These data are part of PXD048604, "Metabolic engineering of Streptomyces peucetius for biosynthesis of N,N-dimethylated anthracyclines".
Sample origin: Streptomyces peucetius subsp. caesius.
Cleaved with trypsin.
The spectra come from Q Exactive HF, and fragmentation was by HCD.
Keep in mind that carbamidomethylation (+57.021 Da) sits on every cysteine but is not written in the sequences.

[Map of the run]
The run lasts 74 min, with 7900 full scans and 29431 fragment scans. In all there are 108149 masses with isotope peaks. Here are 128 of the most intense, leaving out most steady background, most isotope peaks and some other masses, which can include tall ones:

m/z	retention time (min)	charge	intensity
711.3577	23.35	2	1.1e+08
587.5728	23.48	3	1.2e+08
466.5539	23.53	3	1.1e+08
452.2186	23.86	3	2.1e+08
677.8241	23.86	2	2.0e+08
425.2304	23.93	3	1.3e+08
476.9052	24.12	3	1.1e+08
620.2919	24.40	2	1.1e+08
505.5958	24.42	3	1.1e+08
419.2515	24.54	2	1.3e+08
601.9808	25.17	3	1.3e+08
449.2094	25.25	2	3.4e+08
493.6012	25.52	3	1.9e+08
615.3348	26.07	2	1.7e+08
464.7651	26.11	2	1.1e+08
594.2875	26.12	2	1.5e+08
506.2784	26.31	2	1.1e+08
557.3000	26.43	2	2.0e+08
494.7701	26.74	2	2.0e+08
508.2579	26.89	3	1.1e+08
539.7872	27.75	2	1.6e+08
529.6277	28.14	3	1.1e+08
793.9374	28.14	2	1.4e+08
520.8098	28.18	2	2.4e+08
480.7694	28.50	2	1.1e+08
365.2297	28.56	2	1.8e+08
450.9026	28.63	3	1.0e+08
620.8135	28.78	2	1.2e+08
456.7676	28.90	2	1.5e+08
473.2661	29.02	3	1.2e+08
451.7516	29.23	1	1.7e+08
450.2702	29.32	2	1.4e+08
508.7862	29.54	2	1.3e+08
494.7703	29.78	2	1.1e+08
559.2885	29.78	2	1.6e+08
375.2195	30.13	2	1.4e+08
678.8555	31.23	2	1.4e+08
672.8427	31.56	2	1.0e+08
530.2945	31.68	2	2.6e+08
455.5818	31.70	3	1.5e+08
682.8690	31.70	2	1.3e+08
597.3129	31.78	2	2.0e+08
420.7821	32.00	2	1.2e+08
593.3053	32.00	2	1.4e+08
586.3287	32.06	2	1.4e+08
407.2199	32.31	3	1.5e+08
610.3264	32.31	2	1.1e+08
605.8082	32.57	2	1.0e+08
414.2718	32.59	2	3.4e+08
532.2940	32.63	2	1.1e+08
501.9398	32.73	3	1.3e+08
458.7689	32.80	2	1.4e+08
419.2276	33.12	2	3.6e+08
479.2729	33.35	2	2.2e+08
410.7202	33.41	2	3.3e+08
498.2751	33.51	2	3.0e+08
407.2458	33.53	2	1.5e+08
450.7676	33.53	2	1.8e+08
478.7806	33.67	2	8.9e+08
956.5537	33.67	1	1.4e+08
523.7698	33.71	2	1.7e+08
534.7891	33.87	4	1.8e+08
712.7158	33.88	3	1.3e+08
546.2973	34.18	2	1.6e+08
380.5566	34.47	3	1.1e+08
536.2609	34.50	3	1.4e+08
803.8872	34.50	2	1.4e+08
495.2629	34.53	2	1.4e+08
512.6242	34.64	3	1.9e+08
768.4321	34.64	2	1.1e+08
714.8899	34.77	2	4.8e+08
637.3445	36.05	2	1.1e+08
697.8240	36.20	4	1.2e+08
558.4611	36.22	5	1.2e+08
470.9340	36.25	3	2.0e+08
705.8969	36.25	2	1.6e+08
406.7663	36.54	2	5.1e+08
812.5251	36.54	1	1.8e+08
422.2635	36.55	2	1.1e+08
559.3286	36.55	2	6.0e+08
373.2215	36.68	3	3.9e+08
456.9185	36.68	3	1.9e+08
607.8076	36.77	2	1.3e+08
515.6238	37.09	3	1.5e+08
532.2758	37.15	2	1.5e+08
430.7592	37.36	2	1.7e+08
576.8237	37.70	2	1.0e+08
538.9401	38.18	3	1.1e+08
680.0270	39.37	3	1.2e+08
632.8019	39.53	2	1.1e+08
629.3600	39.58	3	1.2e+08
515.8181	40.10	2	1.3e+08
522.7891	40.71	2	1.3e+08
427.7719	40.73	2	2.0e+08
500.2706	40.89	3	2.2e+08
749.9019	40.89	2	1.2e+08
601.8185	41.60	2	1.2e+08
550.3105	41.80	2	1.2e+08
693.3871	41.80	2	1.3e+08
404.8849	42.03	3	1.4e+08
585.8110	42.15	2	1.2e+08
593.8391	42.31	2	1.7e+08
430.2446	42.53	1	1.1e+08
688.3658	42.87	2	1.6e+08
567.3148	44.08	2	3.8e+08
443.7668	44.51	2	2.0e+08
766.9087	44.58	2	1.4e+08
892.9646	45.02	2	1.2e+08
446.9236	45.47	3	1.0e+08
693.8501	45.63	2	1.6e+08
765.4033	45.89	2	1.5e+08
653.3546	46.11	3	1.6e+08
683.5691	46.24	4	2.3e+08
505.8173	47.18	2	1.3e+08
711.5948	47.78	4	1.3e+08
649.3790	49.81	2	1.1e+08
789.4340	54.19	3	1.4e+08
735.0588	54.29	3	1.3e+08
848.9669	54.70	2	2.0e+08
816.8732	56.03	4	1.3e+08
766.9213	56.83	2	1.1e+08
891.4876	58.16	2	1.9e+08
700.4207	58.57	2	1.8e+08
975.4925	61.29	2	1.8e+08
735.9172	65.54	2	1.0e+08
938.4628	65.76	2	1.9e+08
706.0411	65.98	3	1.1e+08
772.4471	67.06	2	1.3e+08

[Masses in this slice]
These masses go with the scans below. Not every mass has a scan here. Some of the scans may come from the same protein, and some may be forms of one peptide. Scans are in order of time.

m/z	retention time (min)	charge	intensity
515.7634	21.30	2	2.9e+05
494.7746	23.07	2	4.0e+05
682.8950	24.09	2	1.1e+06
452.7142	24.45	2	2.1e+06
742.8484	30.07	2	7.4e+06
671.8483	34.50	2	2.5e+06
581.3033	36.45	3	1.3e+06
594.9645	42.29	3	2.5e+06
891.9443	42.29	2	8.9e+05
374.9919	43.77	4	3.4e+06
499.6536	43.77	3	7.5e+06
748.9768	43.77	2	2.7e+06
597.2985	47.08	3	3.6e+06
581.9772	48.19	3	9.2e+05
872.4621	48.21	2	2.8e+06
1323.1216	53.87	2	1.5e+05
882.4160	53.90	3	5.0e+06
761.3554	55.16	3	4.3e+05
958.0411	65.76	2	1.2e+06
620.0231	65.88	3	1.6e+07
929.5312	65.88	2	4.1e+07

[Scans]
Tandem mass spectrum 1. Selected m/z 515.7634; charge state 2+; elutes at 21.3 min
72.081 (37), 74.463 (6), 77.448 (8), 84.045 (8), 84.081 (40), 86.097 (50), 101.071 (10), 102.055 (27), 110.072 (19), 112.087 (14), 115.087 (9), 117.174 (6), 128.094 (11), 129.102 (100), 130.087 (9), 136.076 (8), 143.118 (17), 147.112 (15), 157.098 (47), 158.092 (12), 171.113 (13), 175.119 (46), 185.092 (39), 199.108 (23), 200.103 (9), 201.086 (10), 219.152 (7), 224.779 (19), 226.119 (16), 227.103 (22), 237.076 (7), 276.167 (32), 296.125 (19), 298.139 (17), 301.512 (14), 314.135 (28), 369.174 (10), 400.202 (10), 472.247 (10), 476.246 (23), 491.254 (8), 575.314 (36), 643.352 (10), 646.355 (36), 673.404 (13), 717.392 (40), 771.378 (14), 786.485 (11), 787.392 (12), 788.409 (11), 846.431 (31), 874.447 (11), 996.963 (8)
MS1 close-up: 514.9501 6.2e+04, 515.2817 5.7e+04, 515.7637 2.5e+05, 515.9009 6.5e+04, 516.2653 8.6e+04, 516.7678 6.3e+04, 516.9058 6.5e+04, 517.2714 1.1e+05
Best hit: SPEAAVAETR 0.99
Peak annotations:
* 175.12 = y1
* 276.17 = y2
* 476.25 = y4
* 575.31 = y5
* 646.36 = y6
* 717.39 = y7
* 846.43 = y8
* 472.25 = y9(2+)
* 185.09 = b2
* 314.14 = b3
* 158.09 = y1-NH3
* 296.13 = b3-H2O
* 157.10 = a2
* 143.12 = int. AV-CO
* 171.11 = int. AV
* 199.11 = int. PE-CO
* 201.09 = int. EA
* 227.10 = int. PE
* 298.14 = int. PEA
* 369.17 = int. PEAA
* 72.08 = immonium V
* 84.05 = immonium E-H2O
* 102.06 = immonium E
* 112.09 = immonium R-NH3

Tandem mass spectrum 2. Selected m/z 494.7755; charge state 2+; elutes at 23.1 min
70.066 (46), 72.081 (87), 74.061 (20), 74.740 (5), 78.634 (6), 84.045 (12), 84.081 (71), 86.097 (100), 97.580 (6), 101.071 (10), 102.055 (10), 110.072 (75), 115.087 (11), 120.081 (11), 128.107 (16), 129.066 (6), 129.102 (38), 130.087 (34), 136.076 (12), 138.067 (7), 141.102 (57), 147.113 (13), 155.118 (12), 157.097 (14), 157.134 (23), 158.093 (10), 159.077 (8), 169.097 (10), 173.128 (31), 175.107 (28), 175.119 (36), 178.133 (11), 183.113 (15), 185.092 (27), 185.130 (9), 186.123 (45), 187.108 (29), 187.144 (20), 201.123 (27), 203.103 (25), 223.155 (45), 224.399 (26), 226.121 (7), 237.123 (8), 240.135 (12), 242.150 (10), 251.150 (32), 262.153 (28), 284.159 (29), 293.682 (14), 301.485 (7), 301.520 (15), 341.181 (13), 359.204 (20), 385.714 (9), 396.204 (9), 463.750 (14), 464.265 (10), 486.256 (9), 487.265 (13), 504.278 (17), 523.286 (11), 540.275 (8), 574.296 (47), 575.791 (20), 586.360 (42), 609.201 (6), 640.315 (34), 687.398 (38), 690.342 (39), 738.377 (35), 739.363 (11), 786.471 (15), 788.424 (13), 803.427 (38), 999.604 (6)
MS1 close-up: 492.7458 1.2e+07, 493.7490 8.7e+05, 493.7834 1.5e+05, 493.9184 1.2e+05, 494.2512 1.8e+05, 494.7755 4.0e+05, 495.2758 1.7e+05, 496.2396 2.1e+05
Best hit: LSTLSQPSR 0.99
Peak annotations:
* 175.12 = y1
* 262.15 = y2
* 359.20 = y3
* 487.27 = y4
* 574.30 = y5
* 788.42 = y7
* 201.12 = b2
* 158.09 = y1-NH3
* 385.71 = y7-H2O(2+)
* 183.11 = b2-H2O
* 284.16 = b3-H2O
* 173.13 = a2
* 486.26 = precursor-NH3(2+)
* 70.07 = immonium P
* 74.06 = immonium T
* 84.05 = immonium Q-NH3
* 86.10 = immonium L/I
* 101.07 = immonium Q

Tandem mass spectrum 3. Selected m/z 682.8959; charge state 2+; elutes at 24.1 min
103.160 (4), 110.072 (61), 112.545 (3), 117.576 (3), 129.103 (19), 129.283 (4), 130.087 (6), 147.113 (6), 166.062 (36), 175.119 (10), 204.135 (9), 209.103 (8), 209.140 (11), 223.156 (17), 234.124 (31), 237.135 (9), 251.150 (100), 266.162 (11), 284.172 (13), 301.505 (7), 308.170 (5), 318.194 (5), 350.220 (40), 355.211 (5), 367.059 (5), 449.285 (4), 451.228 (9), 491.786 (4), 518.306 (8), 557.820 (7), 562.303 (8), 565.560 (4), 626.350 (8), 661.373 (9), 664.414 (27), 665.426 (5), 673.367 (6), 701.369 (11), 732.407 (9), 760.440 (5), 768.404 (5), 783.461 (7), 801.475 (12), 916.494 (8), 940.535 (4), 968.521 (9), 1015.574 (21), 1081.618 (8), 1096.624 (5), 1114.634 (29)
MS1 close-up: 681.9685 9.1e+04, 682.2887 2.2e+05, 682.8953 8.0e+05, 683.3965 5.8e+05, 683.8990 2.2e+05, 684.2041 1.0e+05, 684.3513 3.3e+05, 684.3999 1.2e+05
Best hit: IHVVDHPLVAHK 0.70; LHVVDHPLVAHK 0.25
Peak annotations, taking the likeliest candidate:
* 147.11 = y1
* 284.17 = y2
* 355.21 = y3
* 664.41 = y6
* 801.48 = y7
* 916.49 = y8
* 1015.57 = y9
* 1114.63 = y10
* 557.82 = y10(2+)
* 626.35 = y11(2+)
* 251.15 = b2
* 350.22 = b3
* 449.29 = b4
* 701.37 = b6
* 1081.62 = b10
* 129.10 = y1-H2O
* 130.09 = y1-NH3
* 266.16 = y2-H2O
* 1096.62 = y10-H2O
* 223.16 = a2
* 209.10 = int. AH
* 209.14 = int. HV-CO
* 237.14 = int. HV
* 308.17 = int. VAH
* 451.23 = int. HVVD
* 518.31 = int. PLVAH
* 110.07 = immonium H

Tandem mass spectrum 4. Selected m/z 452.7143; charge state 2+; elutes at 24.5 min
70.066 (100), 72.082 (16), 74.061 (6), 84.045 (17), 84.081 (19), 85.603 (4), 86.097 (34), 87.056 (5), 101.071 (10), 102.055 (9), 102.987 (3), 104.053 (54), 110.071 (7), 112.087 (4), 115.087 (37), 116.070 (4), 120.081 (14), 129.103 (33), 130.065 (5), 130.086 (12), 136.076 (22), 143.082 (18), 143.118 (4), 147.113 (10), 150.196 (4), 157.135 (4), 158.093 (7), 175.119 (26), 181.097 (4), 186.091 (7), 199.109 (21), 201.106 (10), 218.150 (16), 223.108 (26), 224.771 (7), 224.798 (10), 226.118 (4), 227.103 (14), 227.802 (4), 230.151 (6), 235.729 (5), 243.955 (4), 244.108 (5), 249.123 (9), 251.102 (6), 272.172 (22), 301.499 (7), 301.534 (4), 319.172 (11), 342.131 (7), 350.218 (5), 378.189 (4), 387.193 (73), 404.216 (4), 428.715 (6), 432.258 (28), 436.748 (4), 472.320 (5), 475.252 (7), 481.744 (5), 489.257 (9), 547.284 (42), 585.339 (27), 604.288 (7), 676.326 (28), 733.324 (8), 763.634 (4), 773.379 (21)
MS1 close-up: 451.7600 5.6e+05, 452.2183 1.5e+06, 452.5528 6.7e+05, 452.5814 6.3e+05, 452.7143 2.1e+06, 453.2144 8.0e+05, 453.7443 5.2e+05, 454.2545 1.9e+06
Best hit: MPEDLSGR 0.99
Peak annotations:
* 175.12 = y1
* 319.17 = y3
* 432.26 = y4
* 547.28 = y5
* 676.33 = y6
* 773.38 = y7
* 387.19 = y7(2+)
* 158.09 = y1-NH3
* 378.19 = y7-H2O(2+)
* 201.11 = a2
* 199.11 = int. PE-CO
* 227.10 = int. PE
* 342.13 = int. PED
* 70.07 = immonium P
* 84.05 = immonium E-H2O
* 86.10 = immonium L/I
* 102.06 = immonium E
* 104.05 = immonium M
* 112.09 = immonium R-NH3

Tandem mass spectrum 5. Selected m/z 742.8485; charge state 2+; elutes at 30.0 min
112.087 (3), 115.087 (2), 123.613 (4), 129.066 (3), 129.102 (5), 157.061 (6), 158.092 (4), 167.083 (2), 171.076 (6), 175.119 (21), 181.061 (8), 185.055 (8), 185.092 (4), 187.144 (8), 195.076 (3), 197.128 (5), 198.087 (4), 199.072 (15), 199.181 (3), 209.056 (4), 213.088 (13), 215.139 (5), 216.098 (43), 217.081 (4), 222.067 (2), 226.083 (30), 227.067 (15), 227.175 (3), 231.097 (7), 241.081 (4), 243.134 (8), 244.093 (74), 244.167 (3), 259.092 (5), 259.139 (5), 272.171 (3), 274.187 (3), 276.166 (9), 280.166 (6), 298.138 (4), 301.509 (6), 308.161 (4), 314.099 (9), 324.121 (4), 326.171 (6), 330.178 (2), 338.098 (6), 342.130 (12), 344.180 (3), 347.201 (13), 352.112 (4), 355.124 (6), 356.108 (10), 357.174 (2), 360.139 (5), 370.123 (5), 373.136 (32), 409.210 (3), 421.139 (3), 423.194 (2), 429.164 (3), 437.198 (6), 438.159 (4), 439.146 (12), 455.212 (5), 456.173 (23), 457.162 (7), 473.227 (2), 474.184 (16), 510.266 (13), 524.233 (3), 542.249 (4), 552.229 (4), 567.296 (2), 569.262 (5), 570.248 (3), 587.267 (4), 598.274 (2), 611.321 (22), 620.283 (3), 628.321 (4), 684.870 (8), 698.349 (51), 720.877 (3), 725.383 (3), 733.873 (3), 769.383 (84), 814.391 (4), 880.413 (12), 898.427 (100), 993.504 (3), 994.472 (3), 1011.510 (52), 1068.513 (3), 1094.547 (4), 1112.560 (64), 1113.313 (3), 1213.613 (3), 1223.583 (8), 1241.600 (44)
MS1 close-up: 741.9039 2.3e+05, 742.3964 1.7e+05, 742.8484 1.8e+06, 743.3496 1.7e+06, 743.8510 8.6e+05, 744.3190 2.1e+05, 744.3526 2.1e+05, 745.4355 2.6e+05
Best hit: NEETLEASTYATR 0.99
Peak annotations:
* 175.12 = y1
* 276.17 = y2
* 347.20 = y3
* 510.27 = y4
* 611.32 = y5
* 698.35 = y6
* 769.38 = y7
* 898.43 = y8
* 1011.51 = y9
* 1112.56 = y10
* 1241.60 = y11
* 244.09 = b2
* 373.14 = b3
* 474.18 = b4
* 587.27 = b5
* 158.09 = y1-NH3
* 259.14 = y2-NH3
* 330.18 = y3-NH3
* 880.41 = y8-H2O
* 993.50 = y9-H2O
* 1094.55 = y10-H2O
* 1223.58 = y11-H2O
* 226.08 = b2-H2O
* 227.07 = b2-NH3
* 355.12 = b3-H2O
* 356.11 = b3-NH3
* 456.17 = b4-H2O
* 569.26 = b5-H2O
* 216.10 = a2
* 187.14 = int. TL-CO
* 197.13 = int. TL-H2O
* 213.09 = int. ET-H2O
* 215.14 = int. TL
* 231.10 = int. ET
* 241.08 = int. EE-H2O
* 243.13 = int. LE
* 259.09 = int. EE
* 326.17 = int. ETL-H2O
* 342.13 = int. EET-H2O
* 344.18 = int. ETL
* 360.14 = int. EET
* 473.23 = int. EETL
* 112.09 = immonium R-NH3

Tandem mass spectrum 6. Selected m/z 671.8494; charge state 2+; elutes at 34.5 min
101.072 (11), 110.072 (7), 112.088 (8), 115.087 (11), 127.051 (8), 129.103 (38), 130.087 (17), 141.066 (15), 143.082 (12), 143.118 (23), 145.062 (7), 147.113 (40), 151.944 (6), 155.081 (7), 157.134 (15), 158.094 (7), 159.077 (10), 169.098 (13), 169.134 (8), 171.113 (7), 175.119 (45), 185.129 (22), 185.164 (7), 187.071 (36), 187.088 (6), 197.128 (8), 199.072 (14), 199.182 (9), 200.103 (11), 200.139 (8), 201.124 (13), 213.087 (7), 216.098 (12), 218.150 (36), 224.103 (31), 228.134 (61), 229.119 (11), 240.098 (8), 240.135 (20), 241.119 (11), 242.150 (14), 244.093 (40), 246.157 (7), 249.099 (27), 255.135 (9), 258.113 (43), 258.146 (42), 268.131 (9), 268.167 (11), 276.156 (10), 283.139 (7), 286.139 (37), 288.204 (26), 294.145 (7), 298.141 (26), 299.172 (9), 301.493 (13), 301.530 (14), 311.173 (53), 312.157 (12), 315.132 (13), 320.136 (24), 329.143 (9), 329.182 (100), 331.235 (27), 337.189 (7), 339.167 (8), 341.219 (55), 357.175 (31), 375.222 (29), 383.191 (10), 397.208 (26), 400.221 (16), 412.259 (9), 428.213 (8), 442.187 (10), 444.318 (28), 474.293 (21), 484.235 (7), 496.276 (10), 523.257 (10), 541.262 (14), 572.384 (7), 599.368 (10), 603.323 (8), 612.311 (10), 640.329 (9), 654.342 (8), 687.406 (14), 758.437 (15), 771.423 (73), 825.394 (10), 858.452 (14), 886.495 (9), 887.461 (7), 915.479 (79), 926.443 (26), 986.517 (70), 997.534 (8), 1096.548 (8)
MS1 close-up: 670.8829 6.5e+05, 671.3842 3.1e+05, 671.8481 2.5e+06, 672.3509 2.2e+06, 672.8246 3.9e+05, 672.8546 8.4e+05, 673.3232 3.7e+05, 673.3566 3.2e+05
Best hit: ADAAQQADQLIAK 0.90
Peak annotations:
* 147.11 = y1
* 218.15 = y2
* 331.24 = y3
* 444.32 = y4
* 572.38 = y5
* 687.41 = y6
* 758.44 = y7
* 886.50 = y8
* 187.07 = b2
* 258.11 = b3
* 329.14 = b4
* 129.10 = y1-H2O
* 130.09 = y1-NH3
* 200.14 = y2-H2O
* 201.12 = y2-NH3
* 997.53 = y9-NH3
* 240.10 = b3-H2O
* 159.08 = a2
* 101.07 = immonium Q

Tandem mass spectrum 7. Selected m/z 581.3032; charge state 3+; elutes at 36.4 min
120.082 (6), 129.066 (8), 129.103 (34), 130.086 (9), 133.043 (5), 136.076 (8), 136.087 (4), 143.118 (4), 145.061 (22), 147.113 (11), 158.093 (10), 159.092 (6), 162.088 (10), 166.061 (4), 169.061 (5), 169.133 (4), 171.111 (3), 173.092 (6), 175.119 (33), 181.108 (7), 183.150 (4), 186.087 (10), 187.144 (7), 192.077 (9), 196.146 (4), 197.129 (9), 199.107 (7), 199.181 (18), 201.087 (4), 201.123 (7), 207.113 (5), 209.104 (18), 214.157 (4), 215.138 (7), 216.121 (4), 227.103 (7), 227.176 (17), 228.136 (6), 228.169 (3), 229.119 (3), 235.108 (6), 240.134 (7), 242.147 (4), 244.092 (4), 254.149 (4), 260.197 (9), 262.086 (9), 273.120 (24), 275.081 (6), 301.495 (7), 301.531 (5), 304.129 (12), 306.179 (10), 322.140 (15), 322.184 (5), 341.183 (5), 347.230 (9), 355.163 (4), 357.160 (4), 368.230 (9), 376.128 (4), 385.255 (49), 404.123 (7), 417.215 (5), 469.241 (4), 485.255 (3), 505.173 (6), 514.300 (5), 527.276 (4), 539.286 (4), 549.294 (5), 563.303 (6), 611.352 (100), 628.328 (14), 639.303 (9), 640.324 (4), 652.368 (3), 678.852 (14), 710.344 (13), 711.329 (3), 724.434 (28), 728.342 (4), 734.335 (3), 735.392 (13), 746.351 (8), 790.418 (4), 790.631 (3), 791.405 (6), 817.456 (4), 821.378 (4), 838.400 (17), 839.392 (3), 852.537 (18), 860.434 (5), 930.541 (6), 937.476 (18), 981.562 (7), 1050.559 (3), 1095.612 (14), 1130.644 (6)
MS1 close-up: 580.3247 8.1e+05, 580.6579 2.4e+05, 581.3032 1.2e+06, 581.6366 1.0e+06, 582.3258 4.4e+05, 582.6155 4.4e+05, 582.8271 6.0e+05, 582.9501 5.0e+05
Best hit: SGQLTCNEKLPEPLR 0.99
Peak annotations:
* 175.12 = y1
* 385.26 = y3
* 514.30 = y4
* 611.35 = y5
* 306.18 = y5(2+)
* 724.43 = y6
* 852.54 = y7
* 1095.61 = y9
* 628.33 = y10(2+)
* 678.85 = y11(2+)
* 735.39 = y12(2+)
* 145.06 = b2
* 273.12 = b3
* 158.09 = y1-NH3
* 368.23 = y3-NH3
* 790.42 = y13-H2O(2+)
* 469.24 = b5-H2O
* 186.09 = int. GQ
* 187.14 = int. LT-CO
* 197.13 = int. LT-H2O
* 199.11 = int. PE-CO
* 215.14 = int. LT
* 227.10 = int. PE
* 244.09 = int. NE
* 262.09 = int. TC
* 275.08 = int. CN
* 376.13 = int. TCN
* 404.12 = int. CNE
* 505.17 = int. TCNE
* 133.04 = immonium C(cam)

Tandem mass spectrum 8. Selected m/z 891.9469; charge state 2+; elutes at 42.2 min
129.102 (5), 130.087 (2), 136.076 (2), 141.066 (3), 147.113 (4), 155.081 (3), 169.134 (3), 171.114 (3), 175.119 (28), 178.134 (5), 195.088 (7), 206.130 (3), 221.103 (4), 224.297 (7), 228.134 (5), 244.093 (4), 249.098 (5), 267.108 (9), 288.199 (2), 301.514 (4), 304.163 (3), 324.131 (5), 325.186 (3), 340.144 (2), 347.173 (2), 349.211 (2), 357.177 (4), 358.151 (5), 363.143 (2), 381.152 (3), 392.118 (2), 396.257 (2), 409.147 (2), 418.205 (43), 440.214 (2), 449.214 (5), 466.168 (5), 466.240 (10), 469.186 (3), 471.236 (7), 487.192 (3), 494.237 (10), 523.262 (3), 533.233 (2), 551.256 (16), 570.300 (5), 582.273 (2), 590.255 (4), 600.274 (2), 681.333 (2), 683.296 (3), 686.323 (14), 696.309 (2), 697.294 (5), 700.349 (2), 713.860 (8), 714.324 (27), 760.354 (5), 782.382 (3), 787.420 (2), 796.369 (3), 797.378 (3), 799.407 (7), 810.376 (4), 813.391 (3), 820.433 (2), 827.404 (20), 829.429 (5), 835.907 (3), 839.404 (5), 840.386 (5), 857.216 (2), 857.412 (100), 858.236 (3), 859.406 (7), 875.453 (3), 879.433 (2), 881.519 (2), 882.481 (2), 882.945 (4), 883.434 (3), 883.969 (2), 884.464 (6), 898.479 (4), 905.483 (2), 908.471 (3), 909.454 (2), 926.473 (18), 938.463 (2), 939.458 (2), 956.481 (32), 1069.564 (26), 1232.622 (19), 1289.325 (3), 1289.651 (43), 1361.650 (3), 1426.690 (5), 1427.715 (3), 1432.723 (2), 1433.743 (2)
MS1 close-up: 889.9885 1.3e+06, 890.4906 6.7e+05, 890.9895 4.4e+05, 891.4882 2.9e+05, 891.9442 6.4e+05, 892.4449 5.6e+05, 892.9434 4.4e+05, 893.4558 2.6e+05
Best hit: LNEHGYIVPGLGDAGDR 0.99
Peak annotations:
* 175.12 = y1
* 347.17 = y3
* 418.21 = y4
* 533.23 = y5
* 590.26 = y6
* 760.35 = y8
* 857.41 = y9
* 956.48 = y10
* 1069.56 = y11
* 1232.62 = y12
* 1289.65 = y13
* 1426.69 = y14
* 713.86 = y14(2+)
* 228.13 = b2
* 357.18 = b3
* 494.24 = b4
* 551.26 = b5
* 714.32 = b6
* 827.40 = b7
* 926.47 = b8
* 839.40 = y9-H2O
* 840.39 = y9-NH3
* 938.46 = y10-H2O
* 939.46 = y10-NH3
* 696.31 = b6-H2O
* 697.29 = b6-NH3
* 810.38 = b7-NH3
* 908.47 = b8-H2O
* 909.45 = b8-NH3
* 796.37 = b16-NH3(2+)
* 466.24 = a4
* 523.26 = a5
* 686.32 = a6
* 799.41 = a7
* 898.48 = a8
* 882.95 = precursor-H2O(2+)
* 883.43 = precursor-NH3(2+)
* 155.08 = int. PG
* 171.11 = int. GL
* 195.09 = int. HG
* 244.09 = int. NE
* 249.10 = int. EH-H2O
* 267.11 = int. EH
* 324.13 = int. EHG
* 325.19 = int. PGLG
* 358.15 = int. HGY
* 363.14 = int. NEH-H2O
* 381.15 = int. NEH
* 440.21 = int. PGLGD
* 471.24 = int. HGYI
* 487.19 = int. EHGY
* 136.08 = immonium Y

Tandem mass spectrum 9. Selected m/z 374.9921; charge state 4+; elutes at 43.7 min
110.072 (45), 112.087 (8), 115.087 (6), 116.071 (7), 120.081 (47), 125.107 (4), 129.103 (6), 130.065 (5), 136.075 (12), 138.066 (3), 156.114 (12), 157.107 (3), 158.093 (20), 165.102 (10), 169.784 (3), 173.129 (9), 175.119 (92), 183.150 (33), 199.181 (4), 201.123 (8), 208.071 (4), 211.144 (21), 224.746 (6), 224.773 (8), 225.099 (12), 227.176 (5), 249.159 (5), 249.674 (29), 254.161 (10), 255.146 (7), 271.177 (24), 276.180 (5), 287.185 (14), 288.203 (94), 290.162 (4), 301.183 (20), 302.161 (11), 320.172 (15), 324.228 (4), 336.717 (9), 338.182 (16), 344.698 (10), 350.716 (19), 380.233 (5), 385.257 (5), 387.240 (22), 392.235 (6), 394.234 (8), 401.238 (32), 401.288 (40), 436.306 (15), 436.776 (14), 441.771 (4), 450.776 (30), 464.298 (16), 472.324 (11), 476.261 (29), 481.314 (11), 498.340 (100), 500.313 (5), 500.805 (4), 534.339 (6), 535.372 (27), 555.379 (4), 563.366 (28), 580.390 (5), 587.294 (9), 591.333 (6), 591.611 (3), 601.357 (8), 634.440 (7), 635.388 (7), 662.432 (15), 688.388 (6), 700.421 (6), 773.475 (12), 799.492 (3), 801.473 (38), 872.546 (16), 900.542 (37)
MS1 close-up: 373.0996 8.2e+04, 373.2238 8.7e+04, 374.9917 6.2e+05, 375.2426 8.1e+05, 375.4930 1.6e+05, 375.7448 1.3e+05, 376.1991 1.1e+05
Best hit: LSHPRPLVVPILR 0.99
Peak annotations:
* 175.12 = y1
* 288.20 = y2
* 401.29 = y3
* 498.34 = y4
* 249.67 = y4(2+)
* 580.39 = y10(2+)
* 201.12 = b2
* 338.18 = b3
* 591.33 = b5
* 688.39 = b6
* 344.70 = b6(2+)
* 801.47 = b7
* 401.24 = b7(2+)
* 900.54 = b8
* 450.78 = b8(2+)
* 500.31 = b9(2+)
* 157.11 = y1-H2O
* 158.09 = y1-NH3
* 271.18 = y2-NH3
* 481.31 = y4-NH3
* 320.17 = b3-H2O
* 392.24 = b7-H2O(2+)
* 441.77 = b8-H2O(2+)
* 173.13 = a2
* 773.48 = a7
* 872.55 = a8
* 183.15 = int. PL-CO
* 199.18 = int. IL-CO
* 211.14 = int. PL
* 225.10 = int. SH
* 227.18 = int. IL
* 254.16 = int. PR
* 324.23 = int. PIL
* 464.30 = int. PRPL
* 563.37 = int. PRPLV
* 662.43 = int. PRPLVV
* 110.07 = immonium H
* 112.09 = immonium R-NH3

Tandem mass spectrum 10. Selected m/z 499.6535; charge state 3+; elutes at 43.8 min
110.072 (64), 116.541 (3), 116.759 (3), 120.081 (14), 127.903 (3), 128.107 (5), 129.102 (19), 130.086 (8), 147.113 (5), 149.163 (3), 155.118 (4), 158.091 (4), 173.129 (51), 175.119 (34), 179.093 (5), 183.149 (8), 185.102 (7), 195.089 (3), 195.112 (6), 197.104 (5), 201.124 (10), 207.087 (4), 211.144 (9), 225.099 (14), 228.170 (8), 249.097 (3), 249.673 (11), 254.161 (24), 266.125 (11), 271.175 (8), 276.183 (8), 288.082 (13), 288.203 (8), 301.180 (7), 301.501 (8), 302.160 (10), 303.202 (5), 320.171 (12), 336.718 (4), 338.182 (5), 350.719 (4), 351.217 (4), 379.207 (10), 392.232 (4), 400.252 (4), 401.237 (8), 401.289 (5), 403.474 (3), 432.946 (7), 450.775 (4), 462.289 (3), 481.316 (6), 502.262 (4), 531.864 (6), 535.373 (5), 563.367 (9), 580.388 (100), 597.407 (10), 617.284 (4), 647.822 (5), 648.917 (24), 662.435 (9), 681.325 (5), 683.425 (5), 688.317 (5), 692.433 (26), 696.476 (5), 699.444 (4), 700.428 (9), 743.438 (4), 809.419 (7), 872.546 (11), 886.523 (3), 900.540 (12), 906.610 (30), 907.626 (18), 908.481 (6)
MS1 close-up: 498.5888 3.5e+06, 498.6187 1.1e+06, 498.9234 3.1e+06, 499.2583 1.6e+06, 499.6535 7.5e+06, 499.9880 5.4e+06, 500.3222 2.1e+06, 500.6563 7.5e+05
Same neutral mass as scan 9, at another charge and at about the same time. Shared peaks include scan 9's b7(2+), b8, b8(2+), y1, y2, y3, y4(2+) and y10(2+).
Best hit: LSHPRPLVVPILR 0.99
Peak annotations:
* 175.12 = y1
* 288.20 = y2
* 401.29 = y3
* 249.67 = y4(2+)
* 597.41 = y5
* 696.48 = y6
* 906.61 = y8
* 531.86 = y9(2+)
* 580.39 = y10(2+)
* 648.92 = y11(2+)
* 432.95 = y11(3+)
* 692.43 = y12(2+)
* 201.12 = b2
* 338.18 = b3
* 401.24 = b7(2+)
* 900.54 = b8
* 450.78 = b8(2+)
* 158.09 = y1-NH3
* 271.18 = y2-NH3
* 481.32 = y4-NH3
* 683.43 = y12-H2O(2+)
* 320.17 = b3-H2O
* 392.23 = b7-H2O(2+)
* 173.13 = a2
* 872.55 = a8
* 183.15 = int. PL-CO
* 197.10 = int. SH-CO
* 207.09 = int. SH-H2O
* 211.14 = int. PL
* 225.10 = int. SH
* 254.16 = int. PR
* 563.37 = int. PRPLV
* 662.44 = int. PRPLVV
* 110.07 = immonium H

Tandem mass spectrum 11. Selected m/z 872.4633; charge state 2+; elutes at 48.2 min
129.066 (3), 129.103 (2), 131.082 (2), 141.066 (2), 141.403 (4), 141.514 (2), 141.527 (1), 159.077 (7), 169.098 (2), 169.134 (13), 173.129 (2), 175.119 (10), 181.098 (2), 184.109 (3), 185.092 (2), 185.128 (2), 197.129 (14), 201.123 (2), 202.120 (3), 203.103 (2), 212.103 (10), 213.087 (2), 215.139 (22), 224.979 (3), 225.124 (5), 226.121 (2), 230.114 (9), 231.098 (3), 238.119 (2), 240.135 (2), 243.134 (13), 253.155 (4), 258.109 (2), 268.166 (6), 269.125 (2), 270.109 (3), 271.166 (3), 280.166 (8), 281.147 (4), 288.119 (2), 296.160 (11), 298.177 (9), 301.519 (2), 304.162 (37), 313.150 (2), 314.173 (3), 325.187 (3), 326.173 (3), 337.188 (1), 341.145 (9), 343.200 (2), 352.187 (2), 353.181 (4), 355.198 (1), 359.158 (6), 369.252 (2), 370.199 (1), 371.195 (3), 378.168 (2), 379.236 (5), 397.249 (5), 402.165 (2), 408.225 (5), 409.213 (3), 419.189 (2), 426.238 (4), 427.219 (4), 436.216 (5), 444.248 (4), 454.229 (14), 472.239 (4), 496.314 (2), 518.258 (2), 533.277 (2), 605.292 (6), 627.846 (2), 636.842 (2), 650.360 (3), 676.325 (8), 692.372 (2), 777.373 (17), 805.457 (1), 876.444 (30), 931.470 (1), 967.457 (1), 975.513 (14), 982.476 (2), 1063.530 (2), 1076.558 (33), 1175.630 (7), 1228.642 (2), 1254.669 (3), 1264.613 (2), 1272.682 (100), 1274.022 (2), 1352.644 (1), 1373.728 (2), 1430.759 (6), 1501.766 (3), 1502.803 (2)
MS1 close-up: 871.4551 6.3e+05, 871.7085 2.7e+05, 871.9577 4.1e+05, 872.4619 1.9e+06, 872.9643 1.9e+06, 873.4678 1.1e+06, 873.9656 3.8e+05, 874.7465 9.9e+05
Best hit: ELAGTPVTVVTASVDER 0.99
Peak annotations:
* 175.12 = y1
* 304.16 = y2
* 419.19 = y3
* 518.26 = y4
* 605.29 = y5
* 676.33 = y6
* 777.37 = y7
* 876.44 = y8
* 975.51 = y9
* 1076.56 = y10
* 1175.63 = y11
* 1272.68 = y12
* 636.84 = y12(2+)
* 1373.73 = y13
* 1430.76 = y14
* 243.13 = b2
* 314.17 = b3
* 371.20 = b4
* 472.24 = b5
* 402.17 = y3-NH3
* 1254.67 = y12-H2O
* 225.12 = b2-H2O
* 296.16 = b3-H2O
* 353.18 = b4-H2O
* 454.23 = b5-H2O
* 215.14 = a2
* 343.20 = a4
* 444.25 = a5
* 129.07 = int. AG
* 131.08 = int. GT-CO
* 141.07 = int. GT-H2O
* 159.08 = int. GT
* 169.13 = int. PV-CO
* 173.13 = int. VT-CO
* 185.13 = int. LA
* 197.13 = int. PV
* 201.12 = int. VT
* 212.10 = int. AGT-H2O
* 230.11 = int. AGT
* 280.17 = int. TPV-H2O
* 298.18 = int. TPV
* 355.20 = int. GTPV
* 496.31 = int. PVTVV

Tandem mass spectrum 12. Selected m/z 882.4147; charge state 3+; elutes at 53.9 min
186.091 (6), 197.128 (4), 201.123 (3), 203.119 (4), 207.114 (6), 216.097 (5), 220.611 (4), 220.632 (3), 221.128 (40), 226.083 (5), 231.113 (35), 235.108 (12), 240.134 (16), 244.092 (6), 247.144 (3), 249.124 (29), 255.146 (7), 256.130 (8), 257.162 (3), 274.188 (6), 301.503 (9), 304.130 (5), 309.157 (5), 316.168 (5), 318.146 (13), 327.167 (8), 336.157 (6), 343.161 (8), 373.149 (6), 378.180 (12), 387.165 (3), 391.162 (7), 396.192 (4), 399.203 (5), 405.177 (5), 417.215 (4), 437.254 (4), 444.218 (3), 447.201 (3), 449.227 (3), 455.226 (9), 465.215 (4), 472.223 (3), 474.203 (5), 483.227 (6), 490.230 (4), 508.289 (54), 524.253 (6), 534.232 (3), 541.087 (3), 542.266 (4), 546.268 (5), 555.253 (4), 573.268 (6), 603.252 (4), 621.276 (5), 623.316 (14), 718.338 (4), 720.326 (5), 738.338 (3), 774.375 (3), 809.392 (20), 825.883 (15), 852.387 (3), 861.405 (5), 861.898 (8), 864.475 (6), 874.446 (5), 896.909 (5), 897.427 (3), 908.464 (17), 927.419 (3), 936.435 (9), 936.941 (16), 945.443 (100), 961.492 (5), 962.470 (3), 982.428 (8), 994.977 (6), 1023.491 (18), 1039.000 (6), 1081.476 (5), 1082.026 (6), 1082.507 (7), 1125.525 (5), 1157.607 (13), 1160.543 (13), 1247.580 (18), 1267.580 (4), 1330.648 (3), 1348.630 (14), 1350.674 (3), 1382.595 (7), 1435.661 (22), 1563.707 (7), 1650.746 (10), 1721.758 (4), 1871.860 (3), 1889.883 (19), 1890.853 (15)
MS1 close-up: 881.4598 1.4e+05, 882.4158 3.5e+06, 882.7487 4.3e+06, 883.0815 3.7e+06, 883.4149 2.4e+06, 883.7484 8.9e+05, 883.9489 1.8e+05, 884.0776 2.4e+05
Best hit: FTFSSSVPAASQSTSHDVWDAYVR 0.99
Peak annotations:
* 274.19 = y2
* 437.25 = y3
* 508.29 = y4
* 623.32 = y5
* 809.39 = y6
* 908.46 = y7
* 1023.49 = y8
* 1160.54 = y9
* 1247.58 = y10
* 1348.63 = y11
* 1435.66 = y12
* 718.34 = y12(2+)
* 1563.71 = y13
* 1650.75 = y14
* 825.88 = y14(2+)
* 861.41 = y15(2+)
* 896.91 = y16(2+)
* 1889.88 = y17
* 945.44 = y17(2+)
* 994.98 = y18(2+)
* 1125.53 = y21(2+)
* 249.12 = b2
* 396.19 = b3
* 483.23 = b4
* 1082.51 = b11
* 257.16 = y2-NH3
* 852.39 = y15-H2O(2+)
* 1871.86 = y17-H2O
* 936.44 = y17-H2O(2+)
* 936.94 = y17-NH3(2+)
* 231.11 = b2-H2O
* 378.18 = b3-H2O
* 465.22 = b4-H2O
* 738.34 = b7-H2O
* 221.13 = a2
* 455.23 = a4
* 197.13 = int. VP
* 207.11 = int. FS-CO
* 216.10 = int. SQ
* 235.11 = int. FS
* 240.13 = int. PAA
* 318.15 = int. TFS-H2O
* 327.17 = int. PAAS
* 336.16 = int. TFS
* 373.15 = int. WDA
* 472.22 = int. VWDA

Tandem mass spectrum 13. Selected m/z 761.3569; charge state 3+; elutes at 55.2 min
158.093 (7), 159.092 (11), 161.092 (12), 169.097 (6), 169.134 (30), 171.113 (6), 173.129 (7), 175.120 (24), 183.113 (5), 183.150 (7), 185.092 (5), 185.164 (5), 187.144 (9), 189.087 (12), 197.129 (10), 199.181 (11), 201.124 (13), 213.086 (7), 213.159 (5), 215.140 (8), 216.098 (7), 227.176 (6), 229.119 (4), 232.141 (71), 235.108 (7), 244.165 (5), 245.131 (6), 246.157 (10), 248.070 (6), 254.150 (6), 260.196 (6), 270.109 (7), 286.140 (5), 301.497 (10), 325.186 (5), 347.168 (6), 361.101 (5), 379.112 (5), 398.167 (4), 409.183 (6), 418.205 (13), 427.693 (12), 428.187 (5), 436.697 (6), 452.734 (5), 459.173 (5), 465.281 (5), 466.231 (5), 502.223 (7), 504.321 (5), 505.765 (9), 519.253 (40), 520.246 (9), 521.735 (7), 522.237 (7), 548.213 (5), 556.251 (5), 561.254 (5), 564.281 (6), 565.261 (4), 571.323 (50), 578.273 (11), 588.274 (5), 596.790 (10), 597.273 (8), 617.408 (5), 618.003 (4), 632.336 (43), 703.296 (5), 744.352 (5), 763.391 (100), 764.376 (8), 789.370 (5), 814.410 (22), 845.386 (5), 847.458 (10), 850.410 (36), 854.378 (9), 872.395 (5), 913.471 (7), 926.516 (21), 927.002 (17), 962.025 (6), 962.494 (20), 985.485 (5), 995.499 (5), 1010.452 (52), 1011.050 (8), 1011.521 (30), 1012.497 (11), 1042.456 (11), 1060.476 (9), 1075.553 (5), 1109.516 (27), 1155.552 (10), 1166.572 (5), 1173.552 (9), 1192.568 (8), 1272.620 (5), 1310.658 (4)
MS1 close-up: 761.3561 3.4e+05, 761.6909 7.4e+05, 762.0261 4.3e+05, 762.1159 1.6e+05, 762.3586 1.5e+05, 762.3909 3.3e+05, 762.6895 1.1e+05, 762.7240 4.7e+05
Best hit: TSPSSHFTQSLVCSMLTADGR 0.99
Peak annotations:
* 175.12 = y1
* 232.14 = y2
* 347.17 = y3
* 418.21 = y4
* 519.25 = y5
* 632.34 = y6
* 763.39 = y7
* 850.41 = y8
* 1010.45 = y9
* 1109.52 = y10
* 189.09 = b2
* 286.14 = b3
* 597.27 = b6
* 845.39 = b8
* 1060.48 = b10
* 1173.55 = b11
* 1272.62 = b12
* 158.09 = y1-NH3
* 502.22 = y5-NH3
* 1042.46 = b10-H2O
* 521.74 = b10-H2O(2+)
* 1155.55 = b11-H2O
* 578.27 = b11-H2O(2+)
* 161.09 = a2
* 173.13 = int. SL-CO
* 183.11 = int. SL-H2O
* 185.09 = int. SP
* 185.16 = int. LV-CO
* 187.14 = int. LT-CO
* 197.13 = int. LT-H2O
* 201.12 = int. SL
* 213.16 = int. LV
* 215.14 = int. LT
* 216.10 = int. QS
* 245.13 = int. ML
* 248.07 = int. CS
* 361.10 = int. CSM-H2O
* 379.11 = int. CSM
* 409.18 = int. PSSH
* 556.25 = int. PSSHF
* 522.24 = b10-H2O(2+) 13C

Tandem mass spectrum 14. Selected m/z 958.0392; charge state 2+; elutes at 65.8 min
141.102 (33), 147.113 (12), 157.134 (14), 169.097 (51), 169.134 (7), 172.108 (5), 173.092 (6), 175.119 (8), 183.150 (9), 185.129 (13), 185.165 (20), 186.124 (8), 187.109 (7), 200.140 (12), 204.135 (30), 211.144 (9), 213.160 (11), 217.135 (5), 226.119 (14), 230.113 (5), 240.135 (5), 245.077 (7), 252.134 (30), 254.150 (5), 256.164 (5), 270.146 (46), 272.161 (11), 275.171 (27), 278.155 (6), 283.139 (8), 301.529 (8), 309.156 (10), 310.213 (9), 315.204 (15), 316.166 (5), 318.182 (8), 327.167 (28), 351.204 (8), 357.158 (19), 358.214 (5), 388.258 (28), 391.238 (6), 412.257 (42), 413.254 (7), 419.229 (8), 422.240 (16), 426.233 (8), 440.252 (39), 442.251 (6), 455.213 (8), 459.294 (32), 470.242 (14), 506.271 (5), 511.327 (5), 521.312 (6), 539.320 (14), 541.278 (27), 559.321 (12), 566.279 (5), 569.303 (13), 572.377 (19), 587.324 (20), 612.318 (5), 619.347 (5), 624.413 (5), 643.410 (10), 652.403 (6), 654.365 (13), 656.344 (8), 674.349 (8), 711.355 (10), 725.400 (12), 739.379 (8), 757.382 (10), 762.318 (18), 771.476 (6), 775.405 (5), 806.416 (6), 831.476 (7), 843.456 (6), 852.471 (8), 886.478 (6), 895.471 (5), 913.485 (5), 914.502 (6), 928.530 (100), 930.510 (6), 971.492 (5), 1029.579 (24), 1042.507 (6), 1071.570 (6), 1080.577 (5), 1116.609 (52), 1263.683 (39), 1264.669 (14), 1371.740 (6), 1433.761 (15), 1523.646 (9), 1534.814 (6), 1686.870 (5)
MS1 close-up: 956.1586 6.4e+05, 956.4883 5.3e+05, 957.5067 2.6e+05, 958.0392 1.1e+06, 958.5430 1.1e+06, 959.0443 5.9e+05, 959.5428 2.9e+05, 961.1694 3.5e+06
Best hit: none found

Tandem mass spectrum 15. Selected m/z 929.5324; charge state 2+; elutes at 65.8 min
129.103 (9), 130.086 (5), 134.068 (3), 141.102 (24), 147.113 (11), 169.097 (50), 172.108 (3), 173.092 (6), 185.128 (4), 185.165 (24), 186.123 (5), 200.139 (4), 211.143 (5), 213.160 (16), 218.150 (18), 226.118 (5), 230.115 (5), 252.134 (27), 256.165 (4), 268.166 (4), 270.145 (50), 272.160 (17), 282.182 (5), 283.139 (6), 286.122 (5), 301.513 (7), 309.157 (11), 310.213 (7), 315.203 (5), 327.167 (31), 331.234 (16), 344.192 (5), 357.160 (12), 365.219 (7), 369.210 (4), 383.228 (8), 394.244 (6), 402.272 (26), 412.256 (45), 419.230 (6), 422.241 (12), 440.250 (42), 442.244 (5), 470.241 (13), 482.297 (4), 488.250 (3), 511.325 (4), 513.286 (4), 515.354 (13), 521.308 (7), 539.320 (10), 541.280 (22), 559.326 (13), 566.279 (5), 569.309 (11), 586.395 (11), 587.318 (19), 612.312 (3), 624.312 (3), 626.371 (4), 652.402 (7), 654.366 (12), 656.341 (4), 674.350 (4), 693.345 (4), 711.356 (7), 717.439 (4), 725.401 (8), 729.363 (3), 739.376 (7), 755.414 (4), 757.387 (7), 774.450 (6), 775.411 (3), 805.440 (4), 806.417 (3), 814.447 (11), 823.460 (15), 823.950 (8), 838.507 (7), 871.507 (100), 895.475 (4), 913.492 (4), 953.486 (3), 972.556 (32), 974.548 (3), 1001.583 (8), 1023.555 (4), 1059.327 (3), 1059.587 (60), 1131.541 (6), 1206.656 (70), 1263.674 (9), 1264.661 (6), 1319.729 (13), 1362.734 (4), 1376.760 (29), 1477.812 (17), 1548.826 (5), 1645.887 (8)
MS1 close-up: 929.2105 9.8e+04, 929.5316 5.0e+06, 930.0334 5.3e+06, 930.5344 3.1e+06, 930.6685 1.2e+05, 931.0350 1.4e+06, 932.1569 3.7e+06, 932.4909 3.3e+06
Best hit: VLPATGLFSTPGMALALAK 0.99
Peak annotations:
* 147.11 = y1
* 218.15 = y2
* 331.23 = y3
* 402.27 = y4
* 515.35 = y5
* 586.40 = y6
* 717.44 = y7
* 774.45 = y8
* 871.51 = y9
* 972.56 = y10
* 1059.59 = y11
* 1206.66 = y12
* 1319.73 = y13
* 1376.76 = y14
* 1477.81 = y15
* 1645.89 = y17
* 823.46 = y17(2+)
* 213.16 = b2
* 310.21 = b3
* 482.30 = b5
* 539.32 = b6
* 652.40 = b7
* 129.10 = y1-H2O
* 130.09 = y1-NH3
* 200.14 = y2-H2O
* 814.45 = y17-H2O(2+)
* 521.31 = b6-H2O
* 185.17 = a2
* 511.33 = a6
* 141.10 = int. PA-CO
* 169.10 = int. PA
* 173.09 = int. AT
* 185.13 = int. AL
* 211.14 = int. LP
* 230.12 = int. ATG
* 252.13 = int. PAT-H2O
* 256.17 = int. ALA
* 270.15 = int. PAT
* 272.16 = int. TGL
* 282.18 = int. LPA
* 286.12 = int. PGM
* 327.17 = int. PATG
* 357.16 = int. PGMA
* 383.23 = int. LPAT
* 419.23 = int. TGLF
* 440.25 = int. PATGL
* 470.24 = int. PGMAL
* 541.28 = int. PGMALA
* 587.32 = int. PATGLF

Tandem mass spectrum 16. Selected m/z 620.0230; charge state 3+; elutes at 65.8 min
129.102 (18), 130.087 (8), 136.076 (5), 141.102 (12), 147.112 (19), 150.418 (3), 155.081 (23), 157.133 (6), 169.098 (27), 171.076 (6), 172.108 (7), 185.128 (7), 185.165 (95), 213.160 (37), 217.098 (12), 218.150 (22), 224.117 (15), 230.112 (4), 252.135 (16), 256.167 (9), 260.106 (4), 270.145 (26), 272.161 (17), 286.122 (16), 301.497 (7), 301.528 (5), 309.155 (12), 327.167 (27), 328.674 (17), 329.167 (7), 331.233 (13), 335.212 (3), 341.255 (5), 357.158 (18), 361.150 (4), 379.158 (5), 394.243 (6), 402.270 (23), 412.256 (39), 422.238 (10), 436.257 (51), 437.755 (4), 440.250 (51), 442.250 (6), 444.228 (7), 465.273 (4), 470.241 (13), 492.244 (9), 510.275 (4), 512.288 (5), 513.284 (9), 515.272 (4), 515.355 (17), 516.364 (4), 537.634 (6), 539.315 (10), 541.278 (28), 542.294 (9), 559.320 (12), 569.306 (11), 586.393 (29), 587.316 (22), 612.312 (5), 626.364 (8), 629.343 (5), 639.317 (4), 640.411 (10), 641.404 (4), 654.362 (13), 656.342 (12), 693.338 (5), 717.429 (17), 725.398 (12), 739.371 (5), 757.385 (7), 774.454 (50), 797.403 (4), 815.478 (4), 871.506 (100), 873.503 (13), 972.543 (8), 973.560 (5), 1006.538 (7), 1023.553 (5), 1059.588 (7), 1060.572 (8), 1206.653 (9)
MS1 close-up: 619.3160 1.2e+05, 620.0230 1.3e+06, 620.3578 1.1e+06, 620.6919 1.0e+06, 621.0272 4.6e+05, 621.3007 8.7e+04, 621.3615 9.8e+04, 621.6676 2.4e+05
Same neutral mass as scan 15, at another charge and at about the same time. Shared peaks include scan 15's y5, y6, y7, y8, y9, y10, y11 and y12.
Best hit: VLPATGLFSTPGMALALAK 0.99
Peak annotations:
* 147.11 = y1
* 218.15 = y2
* 331.23 = y3
* 402.27 = y4
* 515.36 = y5
* 586.39 = y6
* 717.43 = y7
* 774.45 = y8
* 871.51 = y9
* 436.26 = y9(2+)
* 972.54 = y10
* 1059.59 = y11
* 1206.65 = y12
* 213.16 = b2
* 539.32 = b6
* 129.10 = y1-H2O
* 130.09 = y1-NH3
* 185.17 = a2
* 141.10 = int. PA-CO
* 155.08 = int. PG
* 157.13 = int. AL-CO
* 169.10 = int. PA
* 185.13 = int. AL
* 230.11 = int. ATG
* 252.14 = int. PAT-H2O
* 256.17 = int. ALA
* 260.11 = int. GMA
* 270.15 = int. PAT
* 272.16 = int. TGL
* 286.12 = int. PGM
* 327.17 = int. PATG
* 357.16 = int. PGMA
* 440.25 = int. PATGL
* 470.24 = int. PGMAL
* 541.28 = int. PGMALA
* 587.32 = int. PATGLF

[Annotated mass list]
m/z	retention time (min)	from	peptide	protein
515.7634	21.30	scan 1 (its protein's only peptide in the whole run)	SPEAAVAETR	Alpha/beta fold hydrolase (A0ABY6I3K9) (rests on one peptide)
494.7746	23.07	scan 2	LSTLSQPSR	-
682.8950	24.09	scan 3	IHVVDHPLVAHK (I or L uncertain)	upp
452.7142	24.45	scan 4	MPEDLSGR	upp
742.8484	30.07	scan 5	NEETLEASTYATR	upp
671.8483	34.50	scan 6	ADAAQQADQLIAK	-
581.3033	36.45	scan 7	SGQLTCNEKLPEPLR	-
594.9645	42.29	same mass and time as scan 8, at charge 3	LNEHGYIVPGLGDAGDR	upp
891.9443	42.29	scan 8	LNEHGYIVPGLGDAGDR	upp
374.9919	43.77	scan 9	LSHPRPLVVPILR	upp
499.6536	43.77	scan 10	LSHPRPLVVPILR	upp
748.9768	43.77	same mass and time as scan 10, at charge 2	LSHPRPLVVPILR	upp
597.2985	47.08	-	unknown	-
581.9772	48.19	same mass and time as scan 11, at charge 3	ELAGTPVTVVTASVDER	upp
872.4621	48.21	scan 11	ELAGTPVTVVTASVDER	upp
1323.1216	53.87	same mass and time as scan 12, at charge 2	FTFSSSVPAASQSTSHDVWDAYVR	-
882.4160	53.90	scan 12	FTFSSSVPAASQSTSHDVWDAYVR	-
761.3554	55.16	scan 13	TSPSSHFTQSLVCSMLTADGR	-
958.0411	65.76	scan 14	unknown	-
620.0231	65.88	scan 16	VLPATGLFSTPGMALALAK	-
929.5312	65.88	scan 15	VLPATGLFSTPGMALALAK	-

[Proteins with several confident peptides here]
- Scans 3, 4, 5, 8, 9, 10 and 11: 6 peptides of Uracil phosphoribosyltransferase (upp, A0ABY6IB11). These scans cover residues 3-14, 66-78, 104-124 and 172-205 of its 211 residues.